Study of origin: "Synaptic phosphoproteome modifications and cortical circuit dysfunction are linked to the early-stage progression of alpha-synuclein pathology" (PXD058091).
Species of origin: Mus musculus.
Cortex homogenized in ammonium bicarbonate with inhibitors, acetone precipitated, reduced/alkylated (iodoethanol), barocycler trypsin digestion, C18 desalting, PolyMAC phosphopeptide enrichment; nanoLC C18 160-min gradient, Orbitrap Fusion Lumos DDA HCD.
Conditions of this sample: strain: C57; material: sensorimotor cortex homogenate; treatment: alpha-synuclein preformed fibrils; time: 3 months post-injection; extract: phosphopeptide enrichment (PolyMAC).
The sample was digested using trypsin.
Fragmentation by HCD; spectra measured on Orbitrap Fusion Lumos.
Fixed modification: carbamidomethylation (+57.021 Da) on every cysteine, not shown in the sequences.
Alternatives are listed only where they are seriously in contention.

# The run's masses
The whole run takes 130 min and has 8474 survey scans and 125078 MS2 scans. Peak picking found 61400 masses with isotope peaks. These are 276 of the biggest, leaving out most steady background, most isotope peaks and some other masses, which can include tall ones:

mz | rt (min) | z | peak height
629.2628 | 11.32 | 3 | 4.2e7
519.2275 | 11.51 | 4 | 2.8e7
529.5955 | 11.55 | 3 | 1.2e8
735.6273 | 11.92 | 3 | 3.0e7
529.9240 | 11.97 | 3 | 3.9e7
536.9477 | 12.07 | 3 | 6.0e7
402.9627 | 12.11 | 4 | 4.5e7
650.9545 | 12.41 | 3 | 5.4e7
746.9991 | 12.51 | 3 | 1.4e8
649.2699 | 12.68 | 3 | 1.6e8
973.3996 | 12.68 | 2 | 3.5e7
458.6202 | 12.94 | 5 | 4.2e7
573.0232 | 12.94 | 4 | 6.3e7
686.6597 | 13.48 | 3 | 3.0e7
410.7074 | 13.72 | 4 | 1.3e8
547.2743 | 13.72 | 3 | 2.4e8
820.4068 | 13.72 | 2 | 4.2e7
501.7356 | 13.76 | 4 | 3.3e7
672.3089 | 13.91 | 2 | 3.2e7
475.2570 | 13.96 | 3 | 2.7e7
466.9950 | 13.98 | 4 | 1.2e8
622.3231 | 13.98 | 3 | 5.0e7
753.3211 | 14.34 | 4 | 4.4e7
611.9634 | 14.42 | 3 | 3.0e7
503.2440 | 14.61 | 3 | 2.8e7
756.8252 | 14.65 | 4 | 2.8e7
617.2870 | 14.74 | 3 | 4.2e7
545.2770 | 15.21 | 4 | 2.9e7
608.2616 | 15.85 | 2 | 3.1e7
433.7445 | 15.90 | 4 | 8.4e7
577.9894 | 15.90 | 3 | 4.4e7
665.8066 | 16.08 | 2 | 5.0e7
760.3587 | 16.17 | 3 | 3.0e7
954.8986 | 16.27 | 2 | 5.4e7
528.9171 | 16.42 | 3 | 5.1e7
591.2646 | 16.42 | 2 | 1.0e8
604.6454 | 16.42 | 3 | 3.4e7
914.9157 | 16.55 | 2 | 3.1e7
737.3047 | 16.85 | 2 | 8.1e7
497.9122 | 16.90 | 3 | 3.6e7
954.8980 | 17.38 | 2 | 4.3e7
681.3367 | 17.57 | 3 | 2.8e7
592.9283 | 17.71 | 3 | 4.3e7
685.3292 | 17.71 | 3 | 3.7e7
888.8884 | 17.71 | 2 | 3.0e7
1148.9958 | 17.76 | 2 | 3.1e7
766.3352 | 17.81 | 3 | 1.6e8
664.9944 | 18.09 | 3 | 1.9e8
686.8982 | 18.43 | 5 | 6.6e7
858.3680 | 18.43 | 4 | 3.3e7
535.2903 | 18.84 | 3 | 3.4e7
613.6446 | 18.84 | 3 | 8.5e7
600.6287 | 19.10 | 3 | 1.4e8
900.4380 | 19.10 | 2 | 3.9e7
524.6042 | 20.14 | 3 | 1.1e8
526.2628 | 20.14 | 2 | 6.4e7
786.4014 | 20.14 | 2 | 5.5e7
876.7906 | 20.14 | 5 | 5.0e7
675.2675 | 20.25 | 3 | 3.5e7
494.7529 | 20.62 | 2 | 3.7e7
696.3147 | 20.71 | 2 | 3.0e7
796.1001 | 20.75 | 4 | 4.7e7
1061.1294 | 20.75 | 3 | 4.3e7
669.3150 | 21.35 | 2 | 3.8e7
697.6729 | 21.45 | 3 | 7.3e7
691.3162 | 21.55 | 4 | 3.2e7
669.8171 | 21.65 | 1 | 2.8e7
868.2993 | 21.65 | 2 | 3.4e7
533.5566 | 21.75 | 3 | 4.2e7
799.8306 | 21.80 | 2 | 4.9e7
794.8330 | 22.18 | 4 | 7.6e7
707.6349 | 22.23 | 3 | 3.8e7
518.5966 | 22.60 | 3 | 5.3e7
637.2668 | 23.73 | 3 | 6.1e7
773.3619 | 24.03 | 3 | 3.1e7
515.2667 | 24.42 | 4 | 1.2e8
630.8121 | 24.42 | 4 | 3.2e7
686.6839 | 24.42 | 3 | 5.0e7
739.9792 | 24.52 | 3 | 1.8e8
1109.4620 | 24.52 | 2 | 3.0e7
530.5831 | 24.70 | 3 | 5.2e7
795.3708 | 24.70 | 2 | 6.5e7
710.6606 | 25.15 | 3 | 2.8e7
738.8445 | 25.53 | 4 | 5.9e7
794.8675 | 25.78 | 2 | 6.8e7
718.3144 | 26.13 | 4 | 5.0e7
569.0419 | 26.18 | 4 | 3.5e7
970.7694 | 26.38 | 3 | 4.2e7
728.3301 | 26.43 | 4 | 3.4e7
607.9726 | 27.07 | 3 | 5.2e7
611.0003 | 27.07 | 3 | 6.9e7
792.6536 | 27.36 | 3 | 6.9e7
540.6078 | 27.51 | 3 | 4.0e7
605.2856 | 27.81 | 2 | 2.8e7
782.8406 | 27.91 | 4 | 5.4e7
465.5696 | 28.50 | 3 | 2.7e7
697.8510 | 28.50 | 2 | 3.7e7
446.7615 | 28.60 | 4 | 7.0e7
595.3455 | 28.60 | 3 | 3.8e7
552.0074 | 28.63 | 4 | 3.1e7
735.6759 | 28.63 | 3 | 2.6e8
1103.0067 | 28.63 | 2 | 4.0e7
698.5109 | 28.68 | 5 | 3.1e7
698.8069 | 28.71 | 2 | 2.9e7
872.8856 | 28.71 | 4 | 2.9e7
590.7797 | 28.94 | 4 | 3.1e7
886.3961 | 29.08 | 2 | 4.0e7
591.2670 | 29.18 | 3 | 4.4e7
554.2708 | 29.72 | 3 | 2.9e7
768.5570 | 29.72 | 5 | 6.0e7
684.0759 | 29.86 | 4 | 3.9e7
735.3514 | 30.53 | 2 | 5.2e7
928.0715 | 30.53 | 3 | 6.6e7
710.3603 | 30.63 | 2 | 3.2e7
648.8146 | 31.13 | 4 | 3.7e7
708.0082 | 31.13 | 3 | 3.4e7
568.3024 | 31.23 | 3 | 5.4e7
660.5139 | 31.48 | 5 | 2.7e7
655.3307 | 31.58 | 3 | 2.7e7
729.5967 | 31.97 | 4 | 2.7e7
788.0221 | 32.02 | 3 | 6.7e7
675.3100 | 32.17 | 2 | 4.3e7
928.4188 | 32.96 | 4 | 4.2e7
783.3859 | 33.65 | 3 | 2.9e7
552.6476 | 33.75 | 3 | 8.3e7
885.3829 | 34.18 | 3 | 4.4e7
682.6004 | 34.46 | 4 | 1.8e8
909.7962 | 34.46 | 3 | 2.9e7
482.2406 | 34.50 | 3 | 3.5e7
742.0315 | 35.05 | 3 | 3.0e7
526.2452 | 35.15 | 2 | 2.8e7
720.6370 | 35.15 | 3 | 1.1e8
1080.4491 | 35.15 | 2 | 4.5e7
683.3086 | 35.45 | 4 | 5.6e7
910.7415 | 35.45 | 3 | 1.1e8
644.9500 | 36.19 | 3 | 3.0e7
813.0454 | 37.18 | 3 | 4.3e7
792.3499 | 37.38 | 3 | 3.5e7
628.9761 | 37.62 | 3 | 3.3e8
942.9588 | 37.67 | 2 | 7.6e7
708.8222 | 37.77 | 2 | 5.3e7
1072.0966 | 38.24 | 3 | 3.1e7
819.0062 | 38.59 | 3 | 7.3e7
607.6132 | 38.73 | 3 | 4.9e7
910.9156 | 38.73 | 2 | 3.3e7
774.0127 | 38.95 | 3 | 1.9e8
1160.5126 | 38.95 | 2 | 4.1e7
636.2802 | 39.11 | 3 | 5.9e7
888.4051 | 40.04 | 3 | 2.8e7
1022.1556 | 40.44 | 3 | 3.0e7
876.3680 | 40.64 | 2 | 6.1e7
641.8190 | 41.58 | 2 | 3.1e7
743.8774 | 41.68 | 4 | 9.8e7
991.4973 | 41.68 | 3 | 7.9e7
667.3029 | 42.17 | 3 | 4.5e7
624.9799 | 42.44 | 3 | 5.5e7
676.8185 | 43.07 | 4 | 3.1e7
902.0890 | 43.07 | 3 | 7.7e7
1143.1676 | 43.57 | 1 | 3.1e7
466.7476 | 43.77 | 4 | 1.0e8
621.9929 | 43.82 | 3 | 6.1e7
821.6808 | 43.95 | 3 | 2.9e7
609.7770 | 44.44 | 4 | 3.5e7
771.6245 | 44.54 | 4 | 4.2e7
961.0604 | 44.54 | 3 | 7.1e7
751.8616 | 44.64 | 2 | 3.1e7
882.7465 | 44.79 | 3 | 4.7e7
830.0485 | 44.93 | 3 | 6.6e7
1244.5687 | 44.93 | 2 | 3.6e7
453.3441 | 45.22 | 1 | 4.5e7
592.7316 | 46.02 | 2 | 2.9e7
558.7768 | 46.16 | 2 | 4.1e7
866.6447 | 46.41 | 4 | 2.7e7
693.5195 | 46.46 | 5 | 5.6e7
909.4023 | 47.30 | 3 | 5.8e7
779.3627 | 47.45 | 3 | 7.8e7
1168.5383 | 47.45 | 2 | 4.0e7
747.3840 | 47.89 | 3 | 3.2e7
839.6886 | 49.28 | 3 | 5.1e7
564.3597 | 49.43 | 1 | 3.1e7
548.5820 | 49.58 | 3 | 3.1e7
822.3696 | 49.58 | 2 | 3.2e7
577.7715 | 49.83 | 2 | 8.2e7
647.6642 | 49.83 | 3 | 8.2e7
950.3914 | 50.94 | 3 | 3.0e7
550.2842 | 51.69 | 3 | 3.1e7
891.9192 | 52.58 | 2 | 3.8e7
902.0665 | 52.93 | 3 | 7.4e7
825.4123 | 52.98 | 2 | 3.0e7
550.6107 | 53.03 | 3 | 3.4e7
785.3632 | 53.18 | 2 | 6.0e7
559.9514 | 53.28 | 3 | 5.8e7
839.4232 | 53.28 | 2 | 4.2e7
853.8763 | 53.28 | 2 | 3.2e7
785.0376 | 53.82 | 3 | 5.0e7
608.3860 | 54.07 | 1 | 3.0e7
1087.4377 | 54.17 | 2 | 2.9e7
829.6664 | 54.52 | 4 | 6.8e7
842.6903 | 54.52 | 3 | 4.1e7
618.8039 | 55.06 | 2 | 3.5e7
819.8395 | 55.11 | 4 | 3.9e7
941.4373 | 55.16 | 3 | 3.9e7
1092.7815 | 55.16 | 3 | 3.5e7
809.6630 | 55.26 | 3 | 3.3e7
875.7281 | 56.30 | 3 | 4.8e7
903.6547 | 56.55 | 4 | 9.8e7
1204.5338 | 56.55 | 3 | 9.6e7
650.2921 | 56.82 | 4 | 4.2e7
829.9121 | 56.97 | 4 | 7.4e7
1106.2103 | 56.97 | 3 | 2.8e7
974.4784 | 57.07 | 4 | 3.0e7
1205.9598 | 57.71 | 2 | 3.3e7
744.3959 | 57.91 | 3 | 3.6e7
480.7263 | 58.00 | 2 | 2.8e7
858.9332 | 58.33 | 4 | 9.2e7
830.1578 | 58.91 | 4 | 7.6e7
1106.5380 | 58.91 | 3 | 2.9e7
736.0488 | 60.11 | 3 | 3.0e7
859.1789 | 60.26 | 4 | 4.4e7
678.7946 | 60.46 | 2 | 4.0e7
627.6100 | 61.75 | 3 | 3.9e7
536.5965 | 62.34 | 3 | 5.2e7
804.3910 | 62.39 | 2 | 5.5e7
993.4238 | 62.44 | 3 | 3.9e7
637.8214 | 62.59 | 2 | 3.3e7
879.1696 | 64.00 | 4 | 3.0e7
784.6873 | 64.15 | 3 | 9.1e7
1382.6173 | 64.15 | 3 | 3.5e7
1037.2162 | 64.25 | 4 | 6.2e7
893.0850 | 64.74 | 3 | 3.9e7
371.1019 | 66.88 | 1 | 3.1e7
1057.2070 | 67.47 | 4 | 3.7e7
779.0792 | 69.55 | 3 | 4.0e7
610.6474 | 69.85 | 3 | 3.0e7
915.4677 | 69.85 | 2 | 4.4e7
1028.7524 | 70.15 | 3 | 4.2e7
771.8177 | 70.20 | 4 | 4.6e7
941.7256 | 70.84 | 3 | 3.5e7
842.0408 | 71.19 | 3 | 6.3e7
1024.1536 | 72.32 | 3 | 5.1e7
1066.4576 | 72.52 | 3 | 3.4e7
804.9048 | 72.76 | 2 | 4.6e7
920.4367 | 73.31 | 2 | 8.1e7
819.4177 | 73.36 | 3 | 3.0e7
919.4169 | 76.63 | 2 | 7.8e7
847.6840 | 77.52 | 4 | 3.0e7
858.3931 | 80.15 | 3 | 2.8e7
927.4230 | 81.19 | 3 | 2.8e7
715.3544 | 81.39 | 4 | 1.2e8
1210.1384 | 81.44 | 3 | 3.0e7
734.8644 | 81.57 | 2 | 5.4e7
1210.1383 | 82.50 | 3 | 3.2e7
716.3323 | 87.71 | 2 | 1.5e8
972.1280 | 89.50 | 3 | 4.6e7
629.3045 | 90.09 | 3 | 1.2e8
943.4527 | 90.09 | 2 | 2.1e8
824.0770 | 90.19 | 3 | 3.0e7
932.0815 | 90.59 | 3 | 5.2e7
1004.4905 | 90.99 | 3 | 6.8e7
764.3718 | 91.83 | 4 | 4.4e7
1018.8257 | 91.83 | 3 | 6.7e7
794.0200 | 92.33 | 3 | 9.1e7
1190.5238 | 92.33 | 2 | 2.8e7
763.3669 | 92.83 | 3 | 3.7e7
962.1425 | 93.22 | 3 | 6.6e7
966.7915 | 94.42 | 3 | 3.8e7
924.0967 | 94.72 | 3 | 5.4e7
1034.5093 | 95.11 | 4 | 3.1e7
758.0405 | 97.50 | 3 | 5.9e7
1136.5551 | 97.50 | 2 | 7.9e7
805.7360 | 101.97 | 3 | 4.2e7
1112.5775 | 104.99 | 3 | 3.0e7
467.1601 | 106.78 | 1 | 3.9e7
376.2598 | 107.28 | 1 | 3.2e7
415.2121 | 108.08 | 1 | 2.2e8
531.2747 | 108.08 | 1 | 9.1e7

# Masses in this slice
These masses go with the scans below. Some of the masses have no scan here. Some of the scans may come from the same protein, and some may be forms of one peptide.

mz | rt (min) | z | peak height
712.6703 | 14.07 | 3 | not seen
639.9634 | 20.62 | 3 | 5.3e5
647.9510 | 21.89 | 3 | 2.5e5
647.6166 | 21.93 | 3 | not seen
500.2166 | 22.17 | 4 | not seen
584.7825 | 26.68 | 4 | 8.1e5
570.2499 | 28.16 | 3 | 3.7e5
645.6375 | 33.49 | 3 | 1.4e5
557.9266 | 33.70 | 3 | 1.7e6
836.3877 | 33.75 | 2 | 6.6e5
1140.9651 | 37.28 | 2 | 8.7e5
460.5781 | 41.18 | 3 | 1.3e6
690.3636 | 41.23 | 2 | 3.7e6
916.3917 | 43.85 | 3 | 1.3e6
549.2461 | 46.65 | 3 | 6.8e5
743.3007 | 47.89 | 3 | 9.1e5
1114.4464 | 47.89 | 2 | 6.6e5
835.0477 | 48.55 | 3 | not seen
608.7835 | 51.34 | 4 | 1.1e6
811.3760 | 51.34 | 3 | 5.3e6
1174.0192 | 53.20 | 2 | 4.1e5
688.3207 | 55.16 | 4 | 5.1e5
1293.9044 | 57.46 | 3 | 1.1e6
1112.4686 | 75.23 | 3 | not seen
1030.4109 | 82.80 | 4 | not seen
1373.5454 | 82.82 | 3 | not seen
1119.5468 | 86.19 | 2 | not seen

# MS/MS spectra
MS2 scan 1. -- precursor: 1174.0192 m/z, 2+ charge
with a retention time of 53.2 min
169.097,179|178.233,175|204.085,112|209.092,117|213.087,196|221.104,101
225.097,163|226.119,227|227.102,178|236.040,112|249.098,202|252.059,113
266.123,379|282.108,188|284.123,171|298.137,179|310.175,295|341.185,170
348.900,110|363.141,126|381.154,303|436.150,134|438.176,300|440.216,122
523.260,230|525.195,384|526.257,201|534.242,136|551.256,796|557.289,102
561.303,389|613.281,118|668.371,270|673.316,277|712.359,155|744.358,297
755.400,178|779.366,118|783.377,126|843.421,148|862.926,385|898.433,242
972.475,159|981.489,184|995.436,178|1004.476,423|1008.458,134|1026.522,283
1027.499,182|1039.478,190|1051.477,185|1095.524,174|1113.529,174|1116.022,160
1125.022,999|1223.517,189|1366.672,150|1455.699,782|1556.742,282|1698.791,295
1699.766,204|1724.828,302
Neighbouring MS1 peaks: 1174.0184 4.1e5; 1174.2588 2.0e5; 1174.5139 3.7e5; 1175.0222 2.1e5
Assignment: HQDGLPYIDDS(+79.97)PSSSPHLSSK (highly likely, 95%)
Annotation:
- 249.098: b2-NH3
- 266.123: b2
- 363.141: b3-H2O
- 381.154: b3
- 438.176: b4
- 523.260: a5
- 551.256: b5
- 668.371: y6
- 755.400: y7
- 1008.458: b19-H3PO4++
- 1026.522: y10
- 1039.478: b9
- 1095.524: y11-H3PO4
- 1125.022: parent-H3PO4++
- 1223.517: b11-H3PO4
- 1698.791: y16-H3PO4

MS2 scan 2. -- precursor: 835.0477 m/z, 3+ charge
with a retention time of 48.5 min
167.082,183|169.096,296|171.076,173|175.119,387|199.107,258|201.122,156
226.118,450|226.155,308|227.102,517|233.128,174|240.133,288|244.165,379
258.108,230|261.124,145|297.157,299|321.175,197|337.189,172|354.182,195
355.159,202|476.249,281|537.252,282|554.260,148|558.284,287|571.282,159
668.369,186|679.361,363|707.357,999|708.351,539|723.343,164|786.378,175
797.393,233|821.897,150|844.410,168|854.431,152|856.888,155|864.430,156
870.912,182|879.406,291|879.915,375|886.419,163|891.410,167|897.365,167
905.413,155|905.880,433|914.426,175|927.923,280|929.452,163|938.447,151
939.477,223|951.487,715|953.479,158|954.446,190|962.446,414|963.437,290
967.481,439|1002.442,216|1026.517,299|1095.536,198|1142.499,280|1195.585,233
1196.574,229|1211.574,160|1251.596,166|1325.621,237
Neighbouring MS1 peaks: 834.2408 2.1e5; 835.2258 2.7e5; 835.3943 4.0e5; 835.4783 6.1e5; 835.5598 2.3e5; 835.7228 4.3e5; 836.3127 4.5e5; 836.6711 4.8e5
Compared with scan 1, this peptide measures about 156.10 Da heavier. Recurring here: scan 1's y6 and y10. Shifted by that mass: scan 1's b3 to 537.252 (b4 here), b5 to 707.357 (b6 here), b9 to 1195.585 (b10 here).
Assignment: RHQDGLPYIDDS(+79.97)PSSSPHLSSK (highly likely, 85%)
Annotation:
- 321.175: y3
- 354.182: b6++
- 537.252: b4
- 668.369: y6
- 679.361: a6
- 707.357: b6
- 929.452: y9
- 939.477: a8
- 967.481: b8
- 1026.517: y10
- 1095.536: y11-H3PO4
- 1195.585: b10

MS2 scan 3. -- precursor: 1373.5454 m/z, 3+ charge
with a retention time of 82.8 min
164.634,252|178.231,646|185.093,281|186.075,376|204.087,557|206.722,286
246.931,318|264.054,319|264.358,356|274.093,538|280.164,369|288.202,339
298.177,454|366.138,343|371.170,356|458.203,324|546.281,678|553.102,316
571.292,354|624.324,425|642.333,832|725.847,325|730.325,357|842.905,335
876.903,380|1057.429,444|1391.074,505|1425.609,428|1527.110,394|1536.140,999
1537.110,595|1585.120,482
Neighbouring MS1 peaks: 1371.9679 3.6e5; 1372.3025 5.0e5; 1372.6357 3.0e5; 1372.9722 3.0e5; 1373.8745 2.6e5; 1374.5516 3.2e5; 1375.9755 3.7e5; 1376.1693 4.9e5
Assignment: SPLCLALPGHPGALEGRPEEDEDT(+79.97)EDS(+79.97)EES(+79.97)DEELR (more likely than not, 65%)
Annotation:
- 185.093: b2
- 280.164: b3-H2O
- 288.202: y2
- 298.177: b3
- 458.203: b4
- 546.281: y4
- 571.292: b5
- 624.324: b6-H2O
- 642.333: b6
- 730.325: y6-H3PO4
- 1585.120: y27-H3PO4++

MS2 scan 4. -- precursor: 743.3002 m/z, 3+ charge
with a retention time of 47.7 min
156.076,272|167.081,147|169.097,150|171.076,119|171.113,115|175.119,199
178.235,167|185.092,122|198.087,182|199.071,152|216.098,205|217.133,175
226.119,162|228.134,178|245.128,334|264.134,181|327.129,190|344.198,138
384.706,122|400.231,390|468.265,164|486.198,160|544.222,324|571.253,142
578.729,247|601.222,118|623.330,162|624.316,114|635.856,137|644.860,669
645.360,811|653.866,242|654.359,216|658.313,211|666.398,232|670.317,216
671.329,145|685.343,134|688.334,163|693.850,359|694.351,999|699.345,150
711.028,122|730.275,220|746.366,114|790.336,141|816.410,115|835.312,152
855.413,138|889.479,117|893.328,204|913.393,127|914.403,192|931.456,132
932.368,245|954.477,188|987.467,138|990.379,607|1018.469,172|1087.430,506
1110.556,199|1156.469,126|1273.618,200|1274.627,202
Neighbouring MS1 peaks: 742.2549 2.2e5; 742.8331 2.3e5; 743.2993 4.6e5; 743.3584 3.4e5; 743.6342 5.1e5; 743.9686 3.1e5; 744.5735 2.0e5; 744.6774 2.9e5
Assignment: QSEPFVASQS(+79.97)PPYEDGSADH (highly likely, 90%); else QSEPFVAS(+79.97)QSPPYEDGSADH (less likely, 5%)
Annotation, assuming the first:
- 156.076: y1
- 198.087: b2-H2O
- 199.071: b2-NH3
- 216.098: b2
- 327.129: b3-H2O
- 344.198: int(PFV)
- 486.198: y5
- 544.222: y10++
- 571.253: b5-H2O
- 578.729: y11-H3PO4++
- 601.222: y6
- 670.317: b6-H2O
- 688.334: b6
- 730.275: y7
- 893.328: y8
- 990.379: y9
- 1087.430: y10
- 1156.469: y11-H3PO4

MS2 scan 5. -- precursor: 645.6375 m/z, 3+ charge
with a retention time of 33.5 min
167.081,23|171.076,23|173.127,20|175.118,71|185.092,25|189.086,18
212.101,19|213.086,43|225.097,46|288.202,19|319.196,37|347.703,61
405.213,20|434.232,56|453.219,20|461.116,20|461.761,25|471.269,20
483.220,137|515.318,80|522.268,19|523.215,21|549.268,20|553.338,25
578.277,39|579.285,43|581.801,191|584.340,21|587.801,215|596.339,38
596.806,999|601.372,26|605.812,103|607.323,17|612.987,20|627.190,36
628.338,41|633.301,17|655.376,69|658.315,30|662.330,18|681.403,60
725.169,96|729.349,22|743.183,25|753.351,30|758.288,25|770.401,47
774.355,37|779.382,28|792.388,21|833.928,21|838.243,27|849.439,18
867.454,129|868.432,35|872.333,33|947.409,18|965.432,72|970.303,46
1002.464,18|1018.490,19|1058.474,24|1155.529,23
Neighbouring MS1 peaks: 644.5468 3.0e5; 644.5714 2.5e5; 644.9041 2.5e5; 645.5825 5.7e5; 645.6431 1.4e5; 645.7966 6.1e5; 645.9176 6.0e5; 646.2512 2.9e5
Assignment: RTLS(+79.97)LQPGGGGTAGEEAPR selected as M+1 (about even, 40%); else RT(+79.97)LSLQPGGGGTAGEEAPR selected as M+1 (less likely, 15%)
Annotation, assuming the first:
- 175.118: y1
- 553.338: b5-H3PO4
- 578.277: y13++
- 633.301: b5-H2O
- 658.315: y6
- 681.403: b6-H3PO4
- 729.349: y7
- 779.382: b6
- 1058.474: y12
- 1155.529: y13

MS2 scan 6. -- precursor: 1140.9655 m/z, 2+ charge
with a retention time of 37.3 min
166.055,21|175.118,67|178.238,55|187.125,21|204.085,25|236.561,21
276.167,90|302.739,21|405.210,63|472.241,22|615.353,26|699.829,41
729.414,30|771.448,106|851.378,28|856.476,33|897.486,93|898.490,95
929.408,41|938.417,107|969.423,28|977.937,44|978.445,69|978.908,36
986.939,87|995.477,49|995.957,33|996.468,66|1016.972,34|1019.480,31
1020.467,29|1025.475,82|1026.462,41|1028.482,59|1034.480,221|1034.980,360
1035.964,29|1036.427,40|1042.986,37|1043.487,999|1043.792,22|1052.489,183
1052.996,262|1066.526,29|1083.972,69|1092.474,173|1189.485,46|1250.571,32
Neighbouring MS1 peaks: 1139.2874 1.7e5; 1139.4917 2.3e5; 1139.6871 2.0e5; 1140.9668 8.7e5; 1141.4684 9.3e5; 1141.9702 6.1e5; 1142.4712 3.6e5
Assignment: LPSSSS(+79.97)EMGSQDGS(+79.97)PLRETR (about even, 40%); else LPSSSSEMGS(+79.97)QDGS(+79.97)PLRETR (less likely, 30%); else LPS(+79.97)SSSEMGSQDGS(+79.97)PLRETR (less likely, 5%); else LPSS(+79.97)SSEMGSQDGS(+79.97)PLRETR (less likely, 5%)
Annotation, assuming the first:
- 175.118: y1
- 276.167: y2
- 405.210: y3
- 472.241: b5
- 771.448: y6
- 897.486: y8-H3PO4
- 898.490: y8-H3PO4 13C
- 978.445: y8-NH3
- 995.477: y8

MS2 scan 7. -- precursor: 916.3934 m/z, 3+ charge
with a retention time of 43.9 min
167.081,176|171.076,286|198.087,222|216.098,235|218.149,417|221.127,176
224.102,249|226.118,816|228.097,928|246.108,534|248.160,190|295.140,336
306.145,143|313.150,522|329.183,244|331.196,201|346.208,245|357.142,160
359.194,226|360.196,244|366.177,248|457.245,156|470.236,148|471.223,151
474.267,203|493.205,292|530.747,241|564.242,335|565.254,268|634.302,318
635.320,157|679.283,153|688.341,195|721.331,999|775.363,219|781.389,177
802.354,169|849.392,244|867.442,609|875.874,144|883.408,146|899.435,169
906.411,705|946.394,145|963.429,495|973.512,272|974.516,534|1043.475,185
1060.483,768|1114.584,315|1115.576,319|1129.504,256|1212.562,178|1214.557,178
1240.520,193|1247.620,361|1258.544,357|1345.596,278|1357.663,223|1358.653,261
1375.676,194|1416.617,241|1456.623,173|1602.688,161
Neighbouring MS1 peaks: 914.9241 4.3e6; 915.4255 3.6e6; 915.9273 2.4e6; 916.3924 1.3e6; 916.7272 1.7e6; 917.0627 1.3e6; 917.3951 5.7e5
Assignment: QSPQSASLTFGEGTES(+79.97)PGGQSCQQAK (almost certain, 98%)
Annotation:
- 198.087: b2-H2O
- 216.098: b2
- 218.149: y2
- 226.118: int(PQ)
- 228.097: int(SAS-H2O)
- 246.108: int(SAS)
- 295.140: b3-H2O
- 306.145: int(TFG)
- 313.150: b3
- 329.183: y3-NH3
- 346.208: y3
- 359.194: int(SASL)
- 457.245: y4-NH3
- 471.223: int(PQSAS)
- 474.267: y4
- 530.747: y10++
- 565.254: y11-H3PO4++
- 634.302: y5
- 721.331: y6
- 781.389: b8-H2O
- 849.392: y7
- 883.408: b9-NH3
- 906.411: y8
- 963.429: y9
- 1060.483: y10
- 1129.504: y11-H3PO4
- 1258.544: y12-H3PO4
- 1416.617: y14-H3PO4
- 1602.688: y16-H3PO4

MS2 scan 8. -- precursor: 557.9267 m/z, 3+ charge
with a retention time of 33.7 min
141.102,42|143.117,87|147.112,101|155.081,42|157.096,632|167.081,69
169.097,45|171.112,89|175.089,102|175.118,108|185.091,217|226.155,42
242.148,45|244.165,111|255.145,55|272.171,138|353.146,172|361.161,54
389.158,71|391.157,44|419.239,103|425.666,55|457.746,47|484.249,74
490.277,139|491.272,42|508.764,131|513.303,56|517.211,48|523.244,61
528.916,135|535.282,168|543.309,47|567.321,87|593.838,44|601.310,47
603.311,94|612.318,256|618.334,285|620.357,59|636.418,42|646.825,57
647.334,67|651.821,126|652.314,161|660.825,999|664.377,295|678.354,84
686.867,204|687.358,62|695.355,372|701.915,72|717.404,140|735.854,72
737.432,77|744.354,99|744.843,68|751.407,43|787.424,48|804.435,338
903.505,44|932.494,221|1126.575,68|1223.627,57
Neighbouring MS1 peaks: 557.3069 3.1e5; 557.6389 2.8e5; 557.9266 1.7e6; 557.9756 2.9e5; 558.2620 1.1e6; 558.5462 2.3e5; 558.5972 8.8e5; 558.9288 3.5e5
Assignment: SPPS(+79.97)PGHQSVQAFPR (almost certain, 99%)
Annotation:
- 155.081: int(PG)
- 157.096: a2
- 167.081: b2-H2O
- 175.118: y1
- 185.091: b2
- 255.145: y2-NH3
- 272.171: y2
- 419.239: y3
- 425.666: b8-H2O++
- 457.746: y8-H2O++
- 490.277: y4
- 528.916: y14+++
- 535.282: y9++
- 601.310: y5-NH3
- 603.311: y11-H2O++
- 612.318: y11++
- 618.334: y5
- 646.825: y12-H3PO4++
- 651.821: b13-H3PO4++
- 695.355: y13-H3PO4++
- 717.404: y6
- 804.435: y7
- 932.494: y8
- 1126.575: y10
- 1223.627: y11

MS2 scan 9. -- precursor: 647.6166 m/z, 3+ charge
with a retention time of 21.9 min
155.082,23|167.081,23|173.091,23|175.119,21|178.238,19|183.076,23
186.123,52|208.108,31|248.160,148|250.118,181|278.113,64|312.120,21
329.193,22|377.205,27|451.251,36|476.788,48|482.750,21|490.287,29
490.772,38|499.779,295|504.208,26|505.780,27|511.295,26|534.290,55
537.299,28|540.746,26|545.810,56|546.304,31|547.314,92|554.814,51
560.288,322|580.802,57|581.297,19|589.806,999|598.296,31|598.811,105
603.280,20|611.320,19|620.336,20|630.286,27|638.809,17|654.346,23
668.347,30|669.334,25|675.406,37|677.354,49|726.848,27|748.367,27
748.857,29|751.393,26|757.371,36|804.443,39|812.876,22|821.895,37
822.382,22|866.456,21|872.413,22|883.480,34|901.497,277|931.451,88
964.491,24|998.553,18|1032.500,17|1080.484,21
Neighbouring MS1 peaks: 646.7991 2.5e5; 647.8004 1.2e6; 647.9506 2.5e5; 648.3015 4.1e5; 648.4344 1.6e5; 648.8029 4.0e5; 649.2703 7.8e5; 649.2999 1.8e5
Assignment: EAECNMSS(+79.97)PKREIPGR (almost certain, 99%)
Annotation:
- 173.091: a2
- 175.119: y1
- 183.076: b2-H2O
- 312.120: b3-H2O
- 329.193: y3
- 476.788: y8++
- 511.295: y9-H3PO4++
- 554.814: y10-H3PO4++
- 560.288: y9++
- 620.336: y11-H3PO4++
- 677.354: y12-H3PO4++
- 757.371: y13-H3PO4++
- 821.895: y14-H3PO4++

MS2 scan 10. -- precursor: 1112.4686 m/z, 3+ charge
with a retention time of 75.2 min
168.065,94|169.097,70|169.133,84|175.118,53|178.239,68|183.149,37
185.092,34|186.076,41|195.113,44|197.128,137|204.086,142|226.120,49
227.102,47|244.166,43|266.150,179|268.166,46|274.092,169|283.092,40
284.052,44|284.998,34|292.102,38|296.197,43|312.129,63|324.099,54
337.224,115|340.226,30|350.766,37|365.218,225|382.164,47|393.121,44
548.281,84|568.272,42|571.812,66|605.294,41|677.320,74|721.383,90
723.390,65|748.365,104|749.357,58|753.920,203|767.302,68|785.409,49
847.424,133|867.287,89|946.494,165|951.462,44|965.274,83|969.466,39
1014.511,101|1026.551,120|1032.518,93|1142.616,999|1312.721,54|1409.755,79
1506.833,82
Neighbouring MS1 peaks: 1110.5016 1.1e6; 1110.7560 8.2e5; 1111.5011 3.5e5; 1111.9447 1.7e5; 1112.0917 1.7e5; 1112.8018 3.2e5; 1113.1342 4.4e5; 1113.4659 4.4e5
Assignment: CYSVQEPS(+79.97)EDS(+79.97)EEEPPAVPVVVAESQSAR (more likely than not, 75%); else CYS(+79.97)VQEPSEDS(+79.97)EEEPPAVPVVVAESQSAR (less likely, 5%); else CYS(+79.97)VQEPS(+79.97)EDSEEEPPAVPVVVAESQSAR (less likely, 5%)
Annotation, assuming the first:
- 169.097: int(PA)
- 169.133: int(VP-CO)
- 175.118: y1
- 195.113: int(PP)
- 197.128: int(VP)
- 227.102: int(EP)
- 266.150: int(PPA)
- 268.166: int(PAV)
- 296.197: int(VPV)
- 324.099: b2
- 365.218: int(PPAV)
- 393.121: b3-H2O
- 548.281: y5
- 571.812: y11++
- 677.320: y6
- 748.365: y7
- 753.920: y15++
- 767.302: b6
- 847.424: y8
- 946.494: y9
- 1142.616: y11
- 1312.721: y13
- 1409.755: y14
- 1506.833: y15

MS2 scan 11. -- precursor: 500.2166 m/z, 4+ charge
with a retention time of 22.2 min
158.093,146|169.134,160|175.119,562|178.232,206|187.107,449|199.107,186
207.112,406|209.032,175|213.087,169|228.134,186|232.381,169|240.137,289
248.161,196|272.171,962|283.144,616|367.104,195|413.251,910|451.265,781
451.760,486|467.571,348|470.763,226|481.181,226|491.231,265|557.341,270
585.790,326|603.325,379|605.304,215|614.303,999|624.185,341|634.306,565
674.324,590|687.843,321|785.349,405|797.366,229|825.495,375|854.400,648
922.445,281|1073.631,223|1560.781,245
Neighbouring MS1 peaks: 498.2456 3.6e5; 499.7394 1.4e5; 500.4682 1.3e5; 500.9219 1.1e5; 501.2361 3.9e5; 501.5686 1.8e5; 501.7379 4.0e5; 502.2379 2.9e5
Assignment: AQS(+79.97)PCFGDDDPAKKEPR (almost certain, 99%)
Annotation:
- 158.093: y1-NH3
- 175.119: y1
- 272.171: y2
- 367.104: b3
- 413.251: y7++
- 470.763: y8++
- 585.790: y10++
- 605.304: y11-H2O++
- 614.303: y11++
- 624.185: b5
- 687.843: y12++
- 825.495: y7

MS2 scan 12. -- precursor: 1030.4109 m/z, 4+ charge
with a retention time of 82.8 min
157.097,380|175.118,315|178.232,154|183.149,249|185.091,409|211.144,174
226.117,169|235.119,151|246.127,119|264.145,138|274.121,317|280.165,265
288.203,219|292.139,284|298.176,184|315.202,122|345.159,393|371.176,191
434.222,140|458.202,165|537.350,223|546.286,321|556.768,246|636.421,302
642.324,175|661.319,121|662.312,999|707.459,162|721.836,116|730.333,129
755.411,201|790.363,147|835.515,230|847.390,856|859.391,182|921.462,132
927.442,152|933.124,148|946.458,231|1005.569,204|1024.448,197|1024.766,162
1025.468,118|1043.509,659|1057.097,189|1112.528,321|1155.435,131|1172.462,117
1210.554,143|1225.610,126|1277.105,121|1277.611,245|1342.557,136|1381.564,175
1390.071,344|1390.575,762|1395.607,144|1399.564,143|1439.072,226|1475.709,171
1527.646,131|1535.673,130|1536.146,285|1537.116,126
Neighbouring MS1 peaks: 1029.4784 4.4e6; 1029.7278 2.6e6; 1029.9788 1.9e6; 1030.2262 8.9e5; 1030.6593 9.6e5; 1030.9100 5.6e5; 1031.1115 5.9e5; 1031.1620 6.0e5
Assignment: SPLCLALPGHPGALEGRPEEDEDT(+79.97)EDS(+79.97)EES(+79.97)DEELR (more likely than not, 65%)
Annotation:
- 157.097: a2
- 175.118: y1
- 185.091: b2
- 226.117: int(PGA)
- 280.165: b3-H2O
- 288.203: y2
- 292.139: int(PGH)
- 298.176: b3
- 345.159: int(CLA)
- 371.176: int(PLC)
- 458.202: b4
- 546.286: y4
- 642.324: b6
- 661.319: y5
- 730.333: y6-H3PO4
- 755.411: b7
- 1155.435: y9-H3PO4

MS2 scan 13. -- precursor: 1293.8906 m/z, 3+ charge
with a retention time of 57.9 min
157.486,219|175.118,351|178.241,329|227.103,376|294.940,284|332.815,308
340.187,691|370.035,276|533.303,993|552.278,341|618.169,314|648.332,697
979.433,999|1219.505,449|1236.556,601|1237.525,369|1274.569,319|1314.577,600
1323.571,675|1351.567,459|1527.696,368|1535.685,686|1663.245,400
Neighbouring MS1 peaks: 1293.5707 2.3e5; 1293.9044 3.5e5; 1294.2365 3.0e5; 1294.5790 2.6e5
Assignment: SNGPTPELLAS(+79.97)SPPDN(+0.98)KSPDEATAADQESEDDLSASR (less likely, 35%); else SN(+0.98)GPTPELLAS(+79.97)SPPDNKSPDEATAADQESEDDLSASR (less likely, 15%)
Annotation, assuming the first:
- 175.118: y1
- 227.103: int(PE)
- 340.187: int(PEL)
- 533.303: y5
- 648.332: y6
- 979.433: y9
- 1219.505: y11-NH3
- 1236.556: y11
- 1314.577: b13-NH3
- 1323.571: y25++
- 1351.567: y12
- 1663.245: y32-H3PO4++

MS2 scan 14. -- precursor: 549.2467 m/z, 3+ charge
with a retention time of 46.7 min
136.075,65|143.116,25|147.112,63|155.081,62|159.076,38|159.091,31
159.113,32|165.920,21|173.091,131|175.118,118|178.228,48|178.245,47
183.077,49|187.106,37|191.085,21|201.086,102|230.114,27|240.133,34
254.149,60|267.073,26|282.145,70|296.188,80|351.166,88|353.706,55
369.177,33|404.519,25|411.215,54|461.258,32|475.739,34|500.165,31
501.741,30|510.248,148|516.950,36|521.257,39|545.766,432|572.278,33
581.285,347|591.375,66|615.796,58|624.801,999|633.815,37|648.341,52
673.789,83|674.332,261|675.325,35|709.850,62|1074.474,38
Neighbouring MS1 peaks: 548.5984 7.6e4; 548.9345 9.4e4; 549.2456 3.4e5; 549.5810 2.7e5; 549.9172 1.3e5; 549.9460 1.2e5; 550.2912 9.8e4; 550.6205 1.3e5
Assignment: EAVSAAS(+79.97)EDDIFRR (almost certain, 99%)
Annotation:
- 159.076: int(SA)
- 159.113: int(VS-CO)
- 173.091: a2
- 175.118: y1
- 183.077: b2-H2O
- 187.106: int(VS)
- 201.086: b2
- 230.114: int(SAA)
- 282.145: b3-H2O
- 296.188: y4++
- 353.706: y5++
- 369.177: b4-H2O
- 411.215: y6++
- 461.258: y3-NH3
- 475.739: y7++
- 510.248: y8-H3PO4++
- 545.766: y9-H3PO4++
- 581.285: y10-H3PO4++
- 591.375: y4
- 624.801: y11-H3PO4++
- 673.789: y11++
- 674.332: y12-H3PO4++
- 709.850: y13-H3PO4++

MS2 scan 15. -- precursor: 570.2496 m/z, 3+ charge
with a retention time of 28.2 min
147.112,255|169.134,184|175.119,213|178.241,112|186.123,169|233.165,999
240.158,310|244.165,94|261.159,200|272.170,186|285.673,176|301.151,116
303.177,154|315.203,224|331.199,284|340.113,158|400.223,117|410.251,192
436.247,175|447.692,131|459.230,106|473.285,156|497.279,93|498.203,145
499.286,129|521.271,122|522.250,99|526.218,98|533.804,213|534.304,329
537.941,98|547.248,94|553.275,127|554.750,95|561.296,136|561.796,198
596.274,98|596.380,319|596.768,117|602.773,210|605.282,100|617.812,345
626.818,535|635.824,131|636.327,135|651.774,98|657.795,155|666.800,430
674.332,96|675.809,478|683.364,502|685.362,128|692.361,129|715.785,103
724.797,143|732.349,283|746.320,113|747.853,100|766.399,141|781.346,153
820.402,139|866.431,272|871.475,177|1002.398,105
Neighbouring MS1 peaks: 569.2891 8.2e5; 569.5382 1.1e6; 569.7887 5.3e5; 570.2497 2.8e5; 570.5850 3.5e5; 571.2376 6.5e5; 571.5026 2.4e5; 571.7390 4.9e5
Assignment: FLEQSRS(+79.97)PSVS(+79.97)PSK (more likely than not, 65%); else FLEQS(+79.97)RSPSVS(+79.97)PSK (less likely, 20%); else FLEQSRS(+79.97)PSVSPS(+79.97)K (less likely, 5%)
Annotation, assuming the first:
- 147.112: y1
- 233.165: a2
- 261.159: b2
- 331.199: y3
- 400.223: y4-H3PO4
- 498.203: y4
- 499.286: y5-H3PO4
- 547.248: y10-H3PO4++
- 605.282: b5
- 675.809: y12-H3PO4++
- 683.364: y7-H3PO4
- 715.785: y12-H2O++
- 724.797: y12++
- 732.349: y13-H3PO4++
- 781.346: y7

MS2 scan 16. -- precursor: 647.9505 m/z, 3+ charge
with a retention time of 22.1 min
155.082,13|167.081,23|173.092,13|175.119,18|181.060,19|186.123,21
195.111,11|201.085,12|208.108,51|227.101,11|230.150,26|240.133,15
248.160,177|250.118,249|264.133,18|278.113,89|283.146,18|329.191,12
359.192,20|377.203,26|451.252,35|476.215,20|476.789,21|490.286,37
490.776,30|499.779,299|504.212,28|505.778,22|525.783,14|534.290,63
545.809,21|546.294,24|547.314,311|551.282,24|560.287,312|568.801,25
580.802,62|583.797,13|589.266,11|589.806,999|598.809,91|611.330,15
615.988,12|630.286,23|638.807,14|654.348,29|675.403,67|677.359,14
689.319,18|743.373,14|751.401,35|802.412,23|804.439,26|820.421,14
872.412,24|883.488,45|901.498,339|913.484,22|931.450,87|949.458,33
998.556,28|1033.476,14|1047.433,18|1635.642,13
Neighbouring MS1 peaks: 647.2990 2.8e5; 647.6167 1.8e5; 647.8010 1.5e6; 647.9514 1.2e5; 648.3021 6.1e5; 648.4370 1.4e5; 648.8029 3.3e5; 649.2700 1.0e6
Assignment: EAECNMSS(+79.97)PKREIPGR selected as M+1 (more likely than not, 65%)
Annotation:
- 173.092: a2
- 175.119: y1
- 201.085: b2
- 329.191: y3
- 476.789: y8++
- 551.282: y9-H2O++
- 560.287: y9++
- 677.359: y12-H3PO4++

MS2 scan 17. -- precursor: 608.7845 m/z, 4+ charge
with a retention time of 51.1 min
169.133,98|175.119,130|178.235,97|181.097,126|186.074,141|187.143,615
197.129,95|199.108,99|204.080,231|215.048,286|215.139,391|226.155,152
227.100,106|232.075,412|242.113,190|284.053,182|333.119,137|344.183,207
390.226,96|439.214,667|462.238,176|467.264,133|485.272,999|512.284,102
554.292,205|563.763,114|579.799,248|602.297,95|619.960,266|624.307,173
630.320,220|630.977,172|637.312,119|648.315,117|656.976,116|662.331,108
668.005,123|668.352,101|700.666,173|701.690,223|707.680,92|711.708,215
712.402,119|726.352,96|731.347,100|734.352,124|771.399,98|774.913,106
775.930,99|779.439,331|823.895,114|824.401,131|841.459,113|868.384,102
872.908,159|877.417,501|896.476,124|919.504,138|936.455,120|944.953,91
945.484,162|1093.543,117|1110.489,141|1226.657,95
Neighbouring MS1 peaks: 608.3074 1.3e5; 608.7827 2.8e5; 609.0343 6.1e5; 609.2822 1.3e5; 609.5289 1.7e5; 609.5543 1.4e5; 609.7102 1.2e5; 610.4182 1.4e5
Assignment: ACTLELGPHQS(+79.97)PALPKS(+79.97)PPGSK (highly likely, 90%)
Annotation:
- 187.143: int(TL-CO)
- 197.129: int(TL-H2O)
- 204.080: a2
- 215.139: int(TL)
- 226.155: int(PK)
- 232.075: b2
- 242.113: int(PGS)
- 333.119: b3
- 344.183: int(TLE)
- 390.226: y8-H3PO4++
- 439.214: y8++
- 467.264: y5-H2O
- 485.272: y5
- 554.292: y6-H3PO4
- 579.799: y11++
- 619.960: y17+++
- 700.666: y19+++
- 734.352: y20+++
- 779.439: y8-H3PO4
- 824.401: b8-H2O
- 877.417: y8

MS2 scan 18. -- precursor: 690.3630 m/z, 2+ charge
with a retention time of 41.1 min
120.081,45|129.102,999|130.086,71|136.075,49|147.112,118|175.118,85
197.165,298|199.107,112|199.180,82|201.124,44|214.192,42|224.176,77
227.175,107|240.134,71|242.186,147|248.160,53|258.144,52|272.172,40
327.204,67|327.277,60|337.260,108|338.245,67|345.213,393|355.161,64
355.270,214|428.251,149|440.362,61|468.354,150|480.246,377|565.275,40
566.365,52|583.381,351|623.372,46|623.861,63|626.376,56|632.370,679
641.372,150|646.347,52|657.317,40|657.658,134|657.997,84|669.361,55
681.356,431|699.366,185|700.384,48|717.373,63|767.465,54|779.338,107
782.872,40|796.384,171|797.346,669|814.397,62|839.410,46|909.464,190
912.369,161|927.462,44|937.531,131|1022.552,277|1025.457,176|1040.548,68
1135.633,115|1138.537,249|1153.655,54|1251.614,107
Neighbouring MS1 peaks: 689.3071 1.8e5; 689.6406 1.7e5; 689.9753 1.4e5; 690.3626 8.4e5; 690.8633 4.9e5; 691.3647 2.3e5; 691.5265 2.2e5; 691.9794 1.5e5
Assignment: KLLLDPSST(+79.97)PTK (highly likely, 90%); else KLLLDPSS(+79.97)TPTK (less likely, 10%)
Annotation, assuming the first:
- 129.102: y1-H2O
- 130.086: y1-NH3
- 147.112: y1
- 199.107: int(PT)
- 199.180: int(LL-CO)
- 214.192: a2
- 224.176: b2-H2O
- 227.175: int(LL)
- 242.186: b2
- 248.160: y2
- 327.204: y3-H2O
- 327.277: a3
- 337.260: b3-H2O
- 338.245: b3-NH3
- 345.213: y3
- 355.270: b3
- 428.251: y4-H3PO4
- 440.362: a4
- 468.354: b4
- 583.381: b5
- 641.372: parent-H3PO4++
- 681.356: parent-H2O++
- 699.366: y7-H3PO4
- 767.465: b7
- 779.338: y7-H2O
- 797.346: y7
- 814.397: y8-H3PO4
- 912.369: y8
- 937.531: b9-H3PO4
- 1025.457: y9
- 1135.633: b11-H3PO4
- 1138.537: y10
- 1153.655: y11-H3PO4
- 1251.614: y11

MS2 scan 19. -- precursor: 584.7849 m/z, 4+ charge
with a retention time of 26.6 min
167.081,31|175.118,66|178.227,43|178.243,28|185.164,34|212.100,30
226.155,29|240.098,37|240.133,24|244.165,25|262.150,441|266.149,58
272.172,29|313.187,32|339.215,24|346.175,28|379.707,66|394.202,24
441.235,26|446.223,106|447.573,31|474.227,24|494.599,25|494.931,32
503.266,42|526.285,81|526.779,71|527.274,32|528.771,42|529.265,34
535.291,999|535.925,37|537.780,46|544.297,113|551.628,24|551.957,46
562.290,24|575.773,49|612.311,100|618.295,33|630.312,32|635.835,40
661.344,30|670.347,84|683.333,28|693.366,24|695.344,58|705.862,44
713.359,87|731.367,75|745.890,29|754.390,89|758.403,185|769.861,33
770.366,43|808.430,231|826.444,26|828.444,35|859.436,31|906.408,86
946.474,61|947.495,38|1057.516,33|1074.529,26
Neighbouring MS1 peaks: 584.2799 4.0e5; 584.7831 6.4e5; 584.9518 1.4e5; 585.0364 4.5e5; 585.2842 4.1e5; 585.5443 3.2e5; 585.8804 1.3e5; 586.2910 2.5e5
Assignment: EQKPFTPAS(+79.97)PVQSTPSKPSDK (almost certain, 99%)
Annotation:
- 240.098: b2-H2O
- 313.187: int(PSK)
- 346.175: int(PFT)
- 379.707: y7++
- 441.235: b8-H2O++
- 446.223: y4
- 528.771: y10-H2O++
- 529.265: y10-NH3++
- 535.925: y15+++
- 537.780: y10++
- 612.311: b5-H2O
- 635.835: y12++
- 661.344: y6
- 670.347: y13-H3PO4++
- 705.862: y14-H3PO4++
- 713.359: b6-H2O
- 731.367: b6
- 754.390: y15-H3PO4++
- 758.403: y7
- 859.436: y8
- 946.474: y9
- 1057.516: y10-NH3
- 1074.529: y10

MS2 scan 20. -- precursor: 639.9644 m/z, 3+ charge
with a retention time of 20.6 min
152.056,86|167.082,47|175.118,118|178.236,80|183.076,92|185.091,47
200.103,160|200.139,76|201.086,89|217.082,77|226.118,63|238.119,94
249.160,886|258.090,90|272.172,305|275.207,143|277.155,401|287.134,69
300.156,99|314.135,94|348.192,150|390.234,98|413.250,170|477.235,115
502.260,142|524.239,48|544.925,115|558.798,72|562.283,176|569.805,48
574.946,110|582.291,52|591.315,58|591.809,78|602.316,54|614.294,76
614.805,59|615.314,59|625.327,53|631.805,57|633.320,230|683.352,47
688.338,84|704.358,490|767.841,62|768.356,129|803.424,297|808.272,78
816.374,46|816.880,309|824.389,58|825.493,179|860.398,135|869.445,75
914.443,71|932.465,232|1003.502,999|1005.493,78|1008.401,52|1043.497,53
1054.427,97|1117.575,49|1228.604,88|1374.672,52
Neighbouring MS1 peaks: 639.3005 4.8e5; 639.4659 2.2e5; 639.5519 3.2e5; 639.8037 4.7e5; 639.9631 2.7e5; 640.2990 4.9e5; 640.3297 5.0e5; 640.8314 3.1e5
Relative to scan 11, the neutral mass is about 79.97 Da lighter. The peaks in common include that scan's y1, y2, y7, y7++ and y11++. Moved by the same mass: that scan's b3 to 287.134.
Assignment: AQSPCFGDDDPAKKEPR (highly likely, 90%)
Annotation:
- 175.118: y1
- 183.076: b2-NH3
- 200.103: b2
- 272.172: y2
- 287.134: b3
- 413.250: y7++
- 614.294: y11++
- 767.841: y13++
- 816.374: y14++
- 825.493: y7
- 1374.672: y12
Apparently also in the isolation window: YLAEVAAGDDKK, 2+, precursor 640.33. Ions: y2 275.207, b2 277.155, b3 348.192, y3 390.234, b4 477.235, y5 562.283, y6 633.320, y7 704.358, y8 803.424, y9 932.465, y10 1003.502

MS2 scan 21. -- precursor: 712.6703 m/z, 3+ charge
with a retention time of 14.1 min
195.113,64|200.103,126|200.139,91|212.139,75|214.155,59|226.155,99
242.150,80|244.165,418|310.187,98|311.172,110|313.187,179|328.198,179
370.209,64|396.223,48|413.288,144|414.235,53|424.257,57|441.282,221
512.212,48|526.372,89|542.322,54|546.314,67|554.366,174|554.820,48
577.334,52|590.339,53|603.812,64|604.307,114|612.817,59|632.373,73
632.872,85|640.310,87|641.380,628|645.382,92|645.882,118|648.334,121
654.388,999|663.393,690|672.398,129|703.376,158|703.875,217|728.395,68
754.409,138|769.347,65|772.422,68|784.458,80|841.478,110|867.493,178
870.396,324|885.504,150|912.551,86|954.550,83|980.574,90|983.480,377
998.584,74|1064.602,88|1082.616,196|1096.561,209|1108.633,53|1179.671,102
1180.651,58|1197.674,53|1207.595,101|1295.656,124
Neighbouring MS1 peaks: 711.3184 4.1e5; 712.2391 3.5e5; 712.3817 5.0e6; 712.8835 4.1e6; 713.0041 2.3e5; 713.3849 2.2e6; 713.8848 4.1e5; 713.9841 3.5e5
Assignment: QLTCPEEDKREIQPS(+79.97)PK selected as M+1 (about even, 40%); else QLT(+79.97)CPEEDKREIQPSPK selected as M+1 (less likely, 15%)
Annotation, assuming the first:
- 214.155: a2
- 226.155: y2-H2O
- 242.150: b2
- 244.165: y2
- 313.187: y3-H3PO4
- 590.339: y10-H3PO4++
- 1064.602: y9-H3PO4
- 1179.671: y10-H3PO4

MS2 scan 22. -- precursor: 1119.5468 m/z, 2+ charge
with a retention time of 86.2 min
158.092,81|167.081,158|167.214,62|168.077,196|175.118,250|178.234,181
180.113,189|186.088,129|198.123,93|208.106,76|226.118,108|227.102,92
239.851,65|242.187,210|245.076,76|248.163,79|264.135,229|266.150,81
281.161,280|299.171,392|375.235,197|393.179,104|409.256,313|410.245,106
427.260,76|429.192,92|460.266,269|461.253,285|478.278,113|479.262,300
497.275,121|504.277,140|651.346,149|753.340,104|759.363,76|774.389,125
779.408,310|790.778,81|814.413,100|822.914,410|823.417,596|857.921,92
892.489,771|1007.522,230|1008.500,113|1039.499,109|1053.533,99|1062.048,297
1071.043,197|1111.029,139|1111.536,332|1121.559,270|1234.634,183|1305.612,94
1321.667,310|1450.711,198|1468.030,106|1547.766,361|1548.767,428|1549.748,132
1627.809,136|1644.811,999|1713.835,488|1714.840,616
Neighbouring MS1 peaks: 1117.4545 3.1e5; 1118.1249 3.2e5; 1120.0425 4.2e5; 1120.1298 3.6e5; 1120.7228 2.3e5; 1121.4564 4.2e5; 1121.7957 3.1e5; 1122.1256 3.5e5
Assignment: QGLKS(+79.97)PPESLNDLGAFESLR (almost certain, 99%)
Annotation:
- 158.092: a2
- 168.077: b2-H2O
- 175.118: y1
- 186.088: b2
- 227.102: int(PE)
- 242.187: int(LK)
- 281.161: b3-H2O
- 299.171: b3
- 375.235: y3
- 409.256: b4-H2O
- 410.245: b4-NH3
- 427.260: b4
- 504.277: y4
- 651.346: y5
- 774.389: y14++
- 779.408: y7
- 814.413: y15-NH3++
- 822.914: y15++
- 823.417: y15++ 13C
- 892.489: y8
- 1007.522: y9
- 1111.029: parent-NH3++
- 1111.536: parent-NH3++ 13C
- 1121.559: y10
- 1234.634: y11
- 1321.667: y12
- 1450.711: y13
- 1547.766: y14
- 1548.767: y14 13C
- 1627.809: y15-NH3
- 1644.811: y15
- 1713.835: y16-H3PO4
- 1714.840: y16-H3PO4 13C

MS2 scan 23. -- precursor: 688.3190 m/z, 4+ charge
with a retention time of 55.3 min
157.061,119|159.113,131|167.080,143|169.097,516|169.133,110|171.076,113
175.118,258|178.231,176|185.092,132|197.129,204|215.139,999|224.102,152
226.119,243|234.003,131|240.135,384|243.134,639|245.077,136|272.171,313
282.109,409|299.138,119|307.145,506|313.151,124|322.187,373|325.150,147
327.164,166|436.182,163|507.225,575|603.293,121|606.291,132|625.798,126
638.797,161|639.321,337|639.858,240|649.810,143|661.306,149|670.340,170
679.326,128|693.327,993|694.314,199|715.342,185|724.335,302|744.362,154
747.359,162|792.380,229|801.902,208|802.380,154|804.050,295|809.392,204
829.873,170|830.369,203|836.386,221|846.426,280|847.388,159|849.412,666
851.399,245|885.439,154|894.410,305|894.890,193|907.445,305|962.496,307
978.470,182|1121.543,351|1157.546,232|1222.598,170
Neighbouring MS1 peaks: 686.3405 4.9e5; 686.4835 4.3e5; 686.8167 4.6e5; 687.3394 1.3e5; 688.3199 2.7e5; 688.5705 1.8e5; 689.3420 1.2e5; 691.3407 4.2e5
Assignment: no reliable match

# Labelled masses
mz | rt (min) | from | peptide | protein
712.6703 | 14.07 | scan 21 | QLTCPEEDKREIQPS(+79.97)PK selected as M+1 (only a guess) | Cacna1c, if the peptide is right
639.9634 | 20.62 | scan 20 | AQSPCFGDDDPAKKEPR | Scrn1
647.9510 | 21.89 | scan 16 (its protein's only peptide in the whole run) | EAECNMSS(+79.97)PKREIPGR selected as M+1 (uncertain) | Jakmip2, if the peptide is right (rests on one peptide)
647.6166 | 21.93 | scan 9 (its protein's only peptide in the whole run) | EAECNMSS(+79.97)PKREIPGR | Jakmip2 (rests on one peptide)
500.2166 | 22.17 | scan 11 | AQS(+79.97)PCFGDDDPAKKEPR | Scrn1
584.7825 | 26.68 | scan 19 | EQKPFTPAS(+79.97)PVQSTPSKPSDK | Cast
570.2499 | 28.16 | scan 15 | FLEQSRS(+79.97)PSVS(+79.97)PSK (site uncertain) | Vps50
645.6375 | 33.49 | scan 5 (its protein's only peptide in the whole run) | RTLS(+79.97)LQPGGGGTAGEEAPR selected as M+1 (only a guess) | Adgrb2, if the peptide is right (rests on one peptide)
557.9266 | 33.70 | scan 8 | SPPS(+79.97)PGHQSVQAFPR | Aatk
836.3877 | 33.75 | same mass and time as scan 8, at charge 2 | SPPS(+79.97)PGHQSVQAFPR | Aatk
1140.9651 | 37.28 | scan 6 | LPSSSS(+79.97)EMGSQDGS(+79.97)PLRETR (site uncertain) | Ggt7
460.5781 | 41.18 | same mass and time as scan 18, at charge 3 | KLLLDPSST(+79.97)PTK (site uncertain) | Lamtor1
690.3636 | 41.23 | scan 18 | KLLLDPSST(+79.97)PTK (site uncertain) | Lamtor1
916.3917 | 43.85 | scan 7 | QSPQSASLTFGEGTES(+79.97)PGGQSCQQAK | Farp1
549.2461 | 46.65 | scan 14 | EAVSAAS(+79.97)EDDIFRR | Cacna1c
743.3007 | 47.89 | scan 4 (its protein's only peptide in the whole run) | QSEPFVASQS(+79.97)PPYEDGSADH (site uncertain) | Kcnk1 (rests on one peptide)
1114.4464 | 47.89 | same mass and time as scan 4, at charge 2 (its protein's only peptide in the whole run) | QSEPFVASQS(+79.97)PPYEDGSADH (site uncertain) | Kcnk1 (rests on one peptide)
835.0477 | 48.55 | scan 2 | RHQDGLPYIDDS(+79.97)PSSSPHLSSK | Bcr
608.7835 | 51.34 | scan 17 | ACTLELGPHQS(+79.97)PALPKS(+79.97)PPGSK | Farp1
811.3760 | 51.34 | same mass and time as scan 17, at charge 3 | ACTLELGPHQS(+79.97)PALPKS(+79.97)PPGSK | Farp1
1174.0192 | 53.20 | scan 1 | HQDGLPYIDDS(+79.97)PSSSPHLSSK | Bcr
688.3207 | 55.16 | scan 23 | unlabelled | -
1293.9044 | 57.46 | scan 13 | SNGPTPELLAS(+79.97)SPPDN(+0.98)KSPDEATAADQESEDDLSASR (only a guess) | Farp1, if the peptide is right
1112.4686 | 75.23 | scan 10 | CYSVQEPS(+79.97)EDS(+79.97)EEEPPAVPVVVAESQSAR (site uncertain) | Aatk
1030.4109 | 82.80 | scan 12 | SPLCLALPGHPGALEGRPEEDEDT(+79.97)EDS(+79.97)EES(+79.97)DEELR (uncertain) | Aatk, if the peptide is right
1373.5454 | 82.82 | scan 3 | SPLCLALPGHPGALEGRPEEDEDT(+79.97)EDS(+79.97)EES(+79.97)DEELR (uncertain) | Aatk, if the peptide is right
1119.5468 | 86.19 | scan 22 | QGLKS(+79.97)PPESLNDLGAFESLR | Vps50

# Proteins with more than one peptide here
- Scans 1 and 2: 2 peptides of Breakpoint cluster region protein (Bcr, Q6PAJ1). These scans cover residues 450-471 of its 1270 residues.
- Scans 7 and 17: 2 peptides of FERM, ARHGEF and pleckstrin domain-containing protein 1 (Farp1, F8VPU2). These scans cover residues 388-413 and 417-438 of its 1048 residues. Scan 13 may belong here too.
- Scans 8 and 10: 2 peptides of Serine/threonine-protein kinase LMTK1 (Aatk, Q80YE4). These scans cover residues 1032-1046 and 1168-1196 of its 1365 residues. Scans 3 and 12 may belong here too.
- Scans 15 and 22: 2 peptides of Syndetin (Vps50, Q8CI71). These scans cover residues 11-30 and 488-501 of its 964 residues.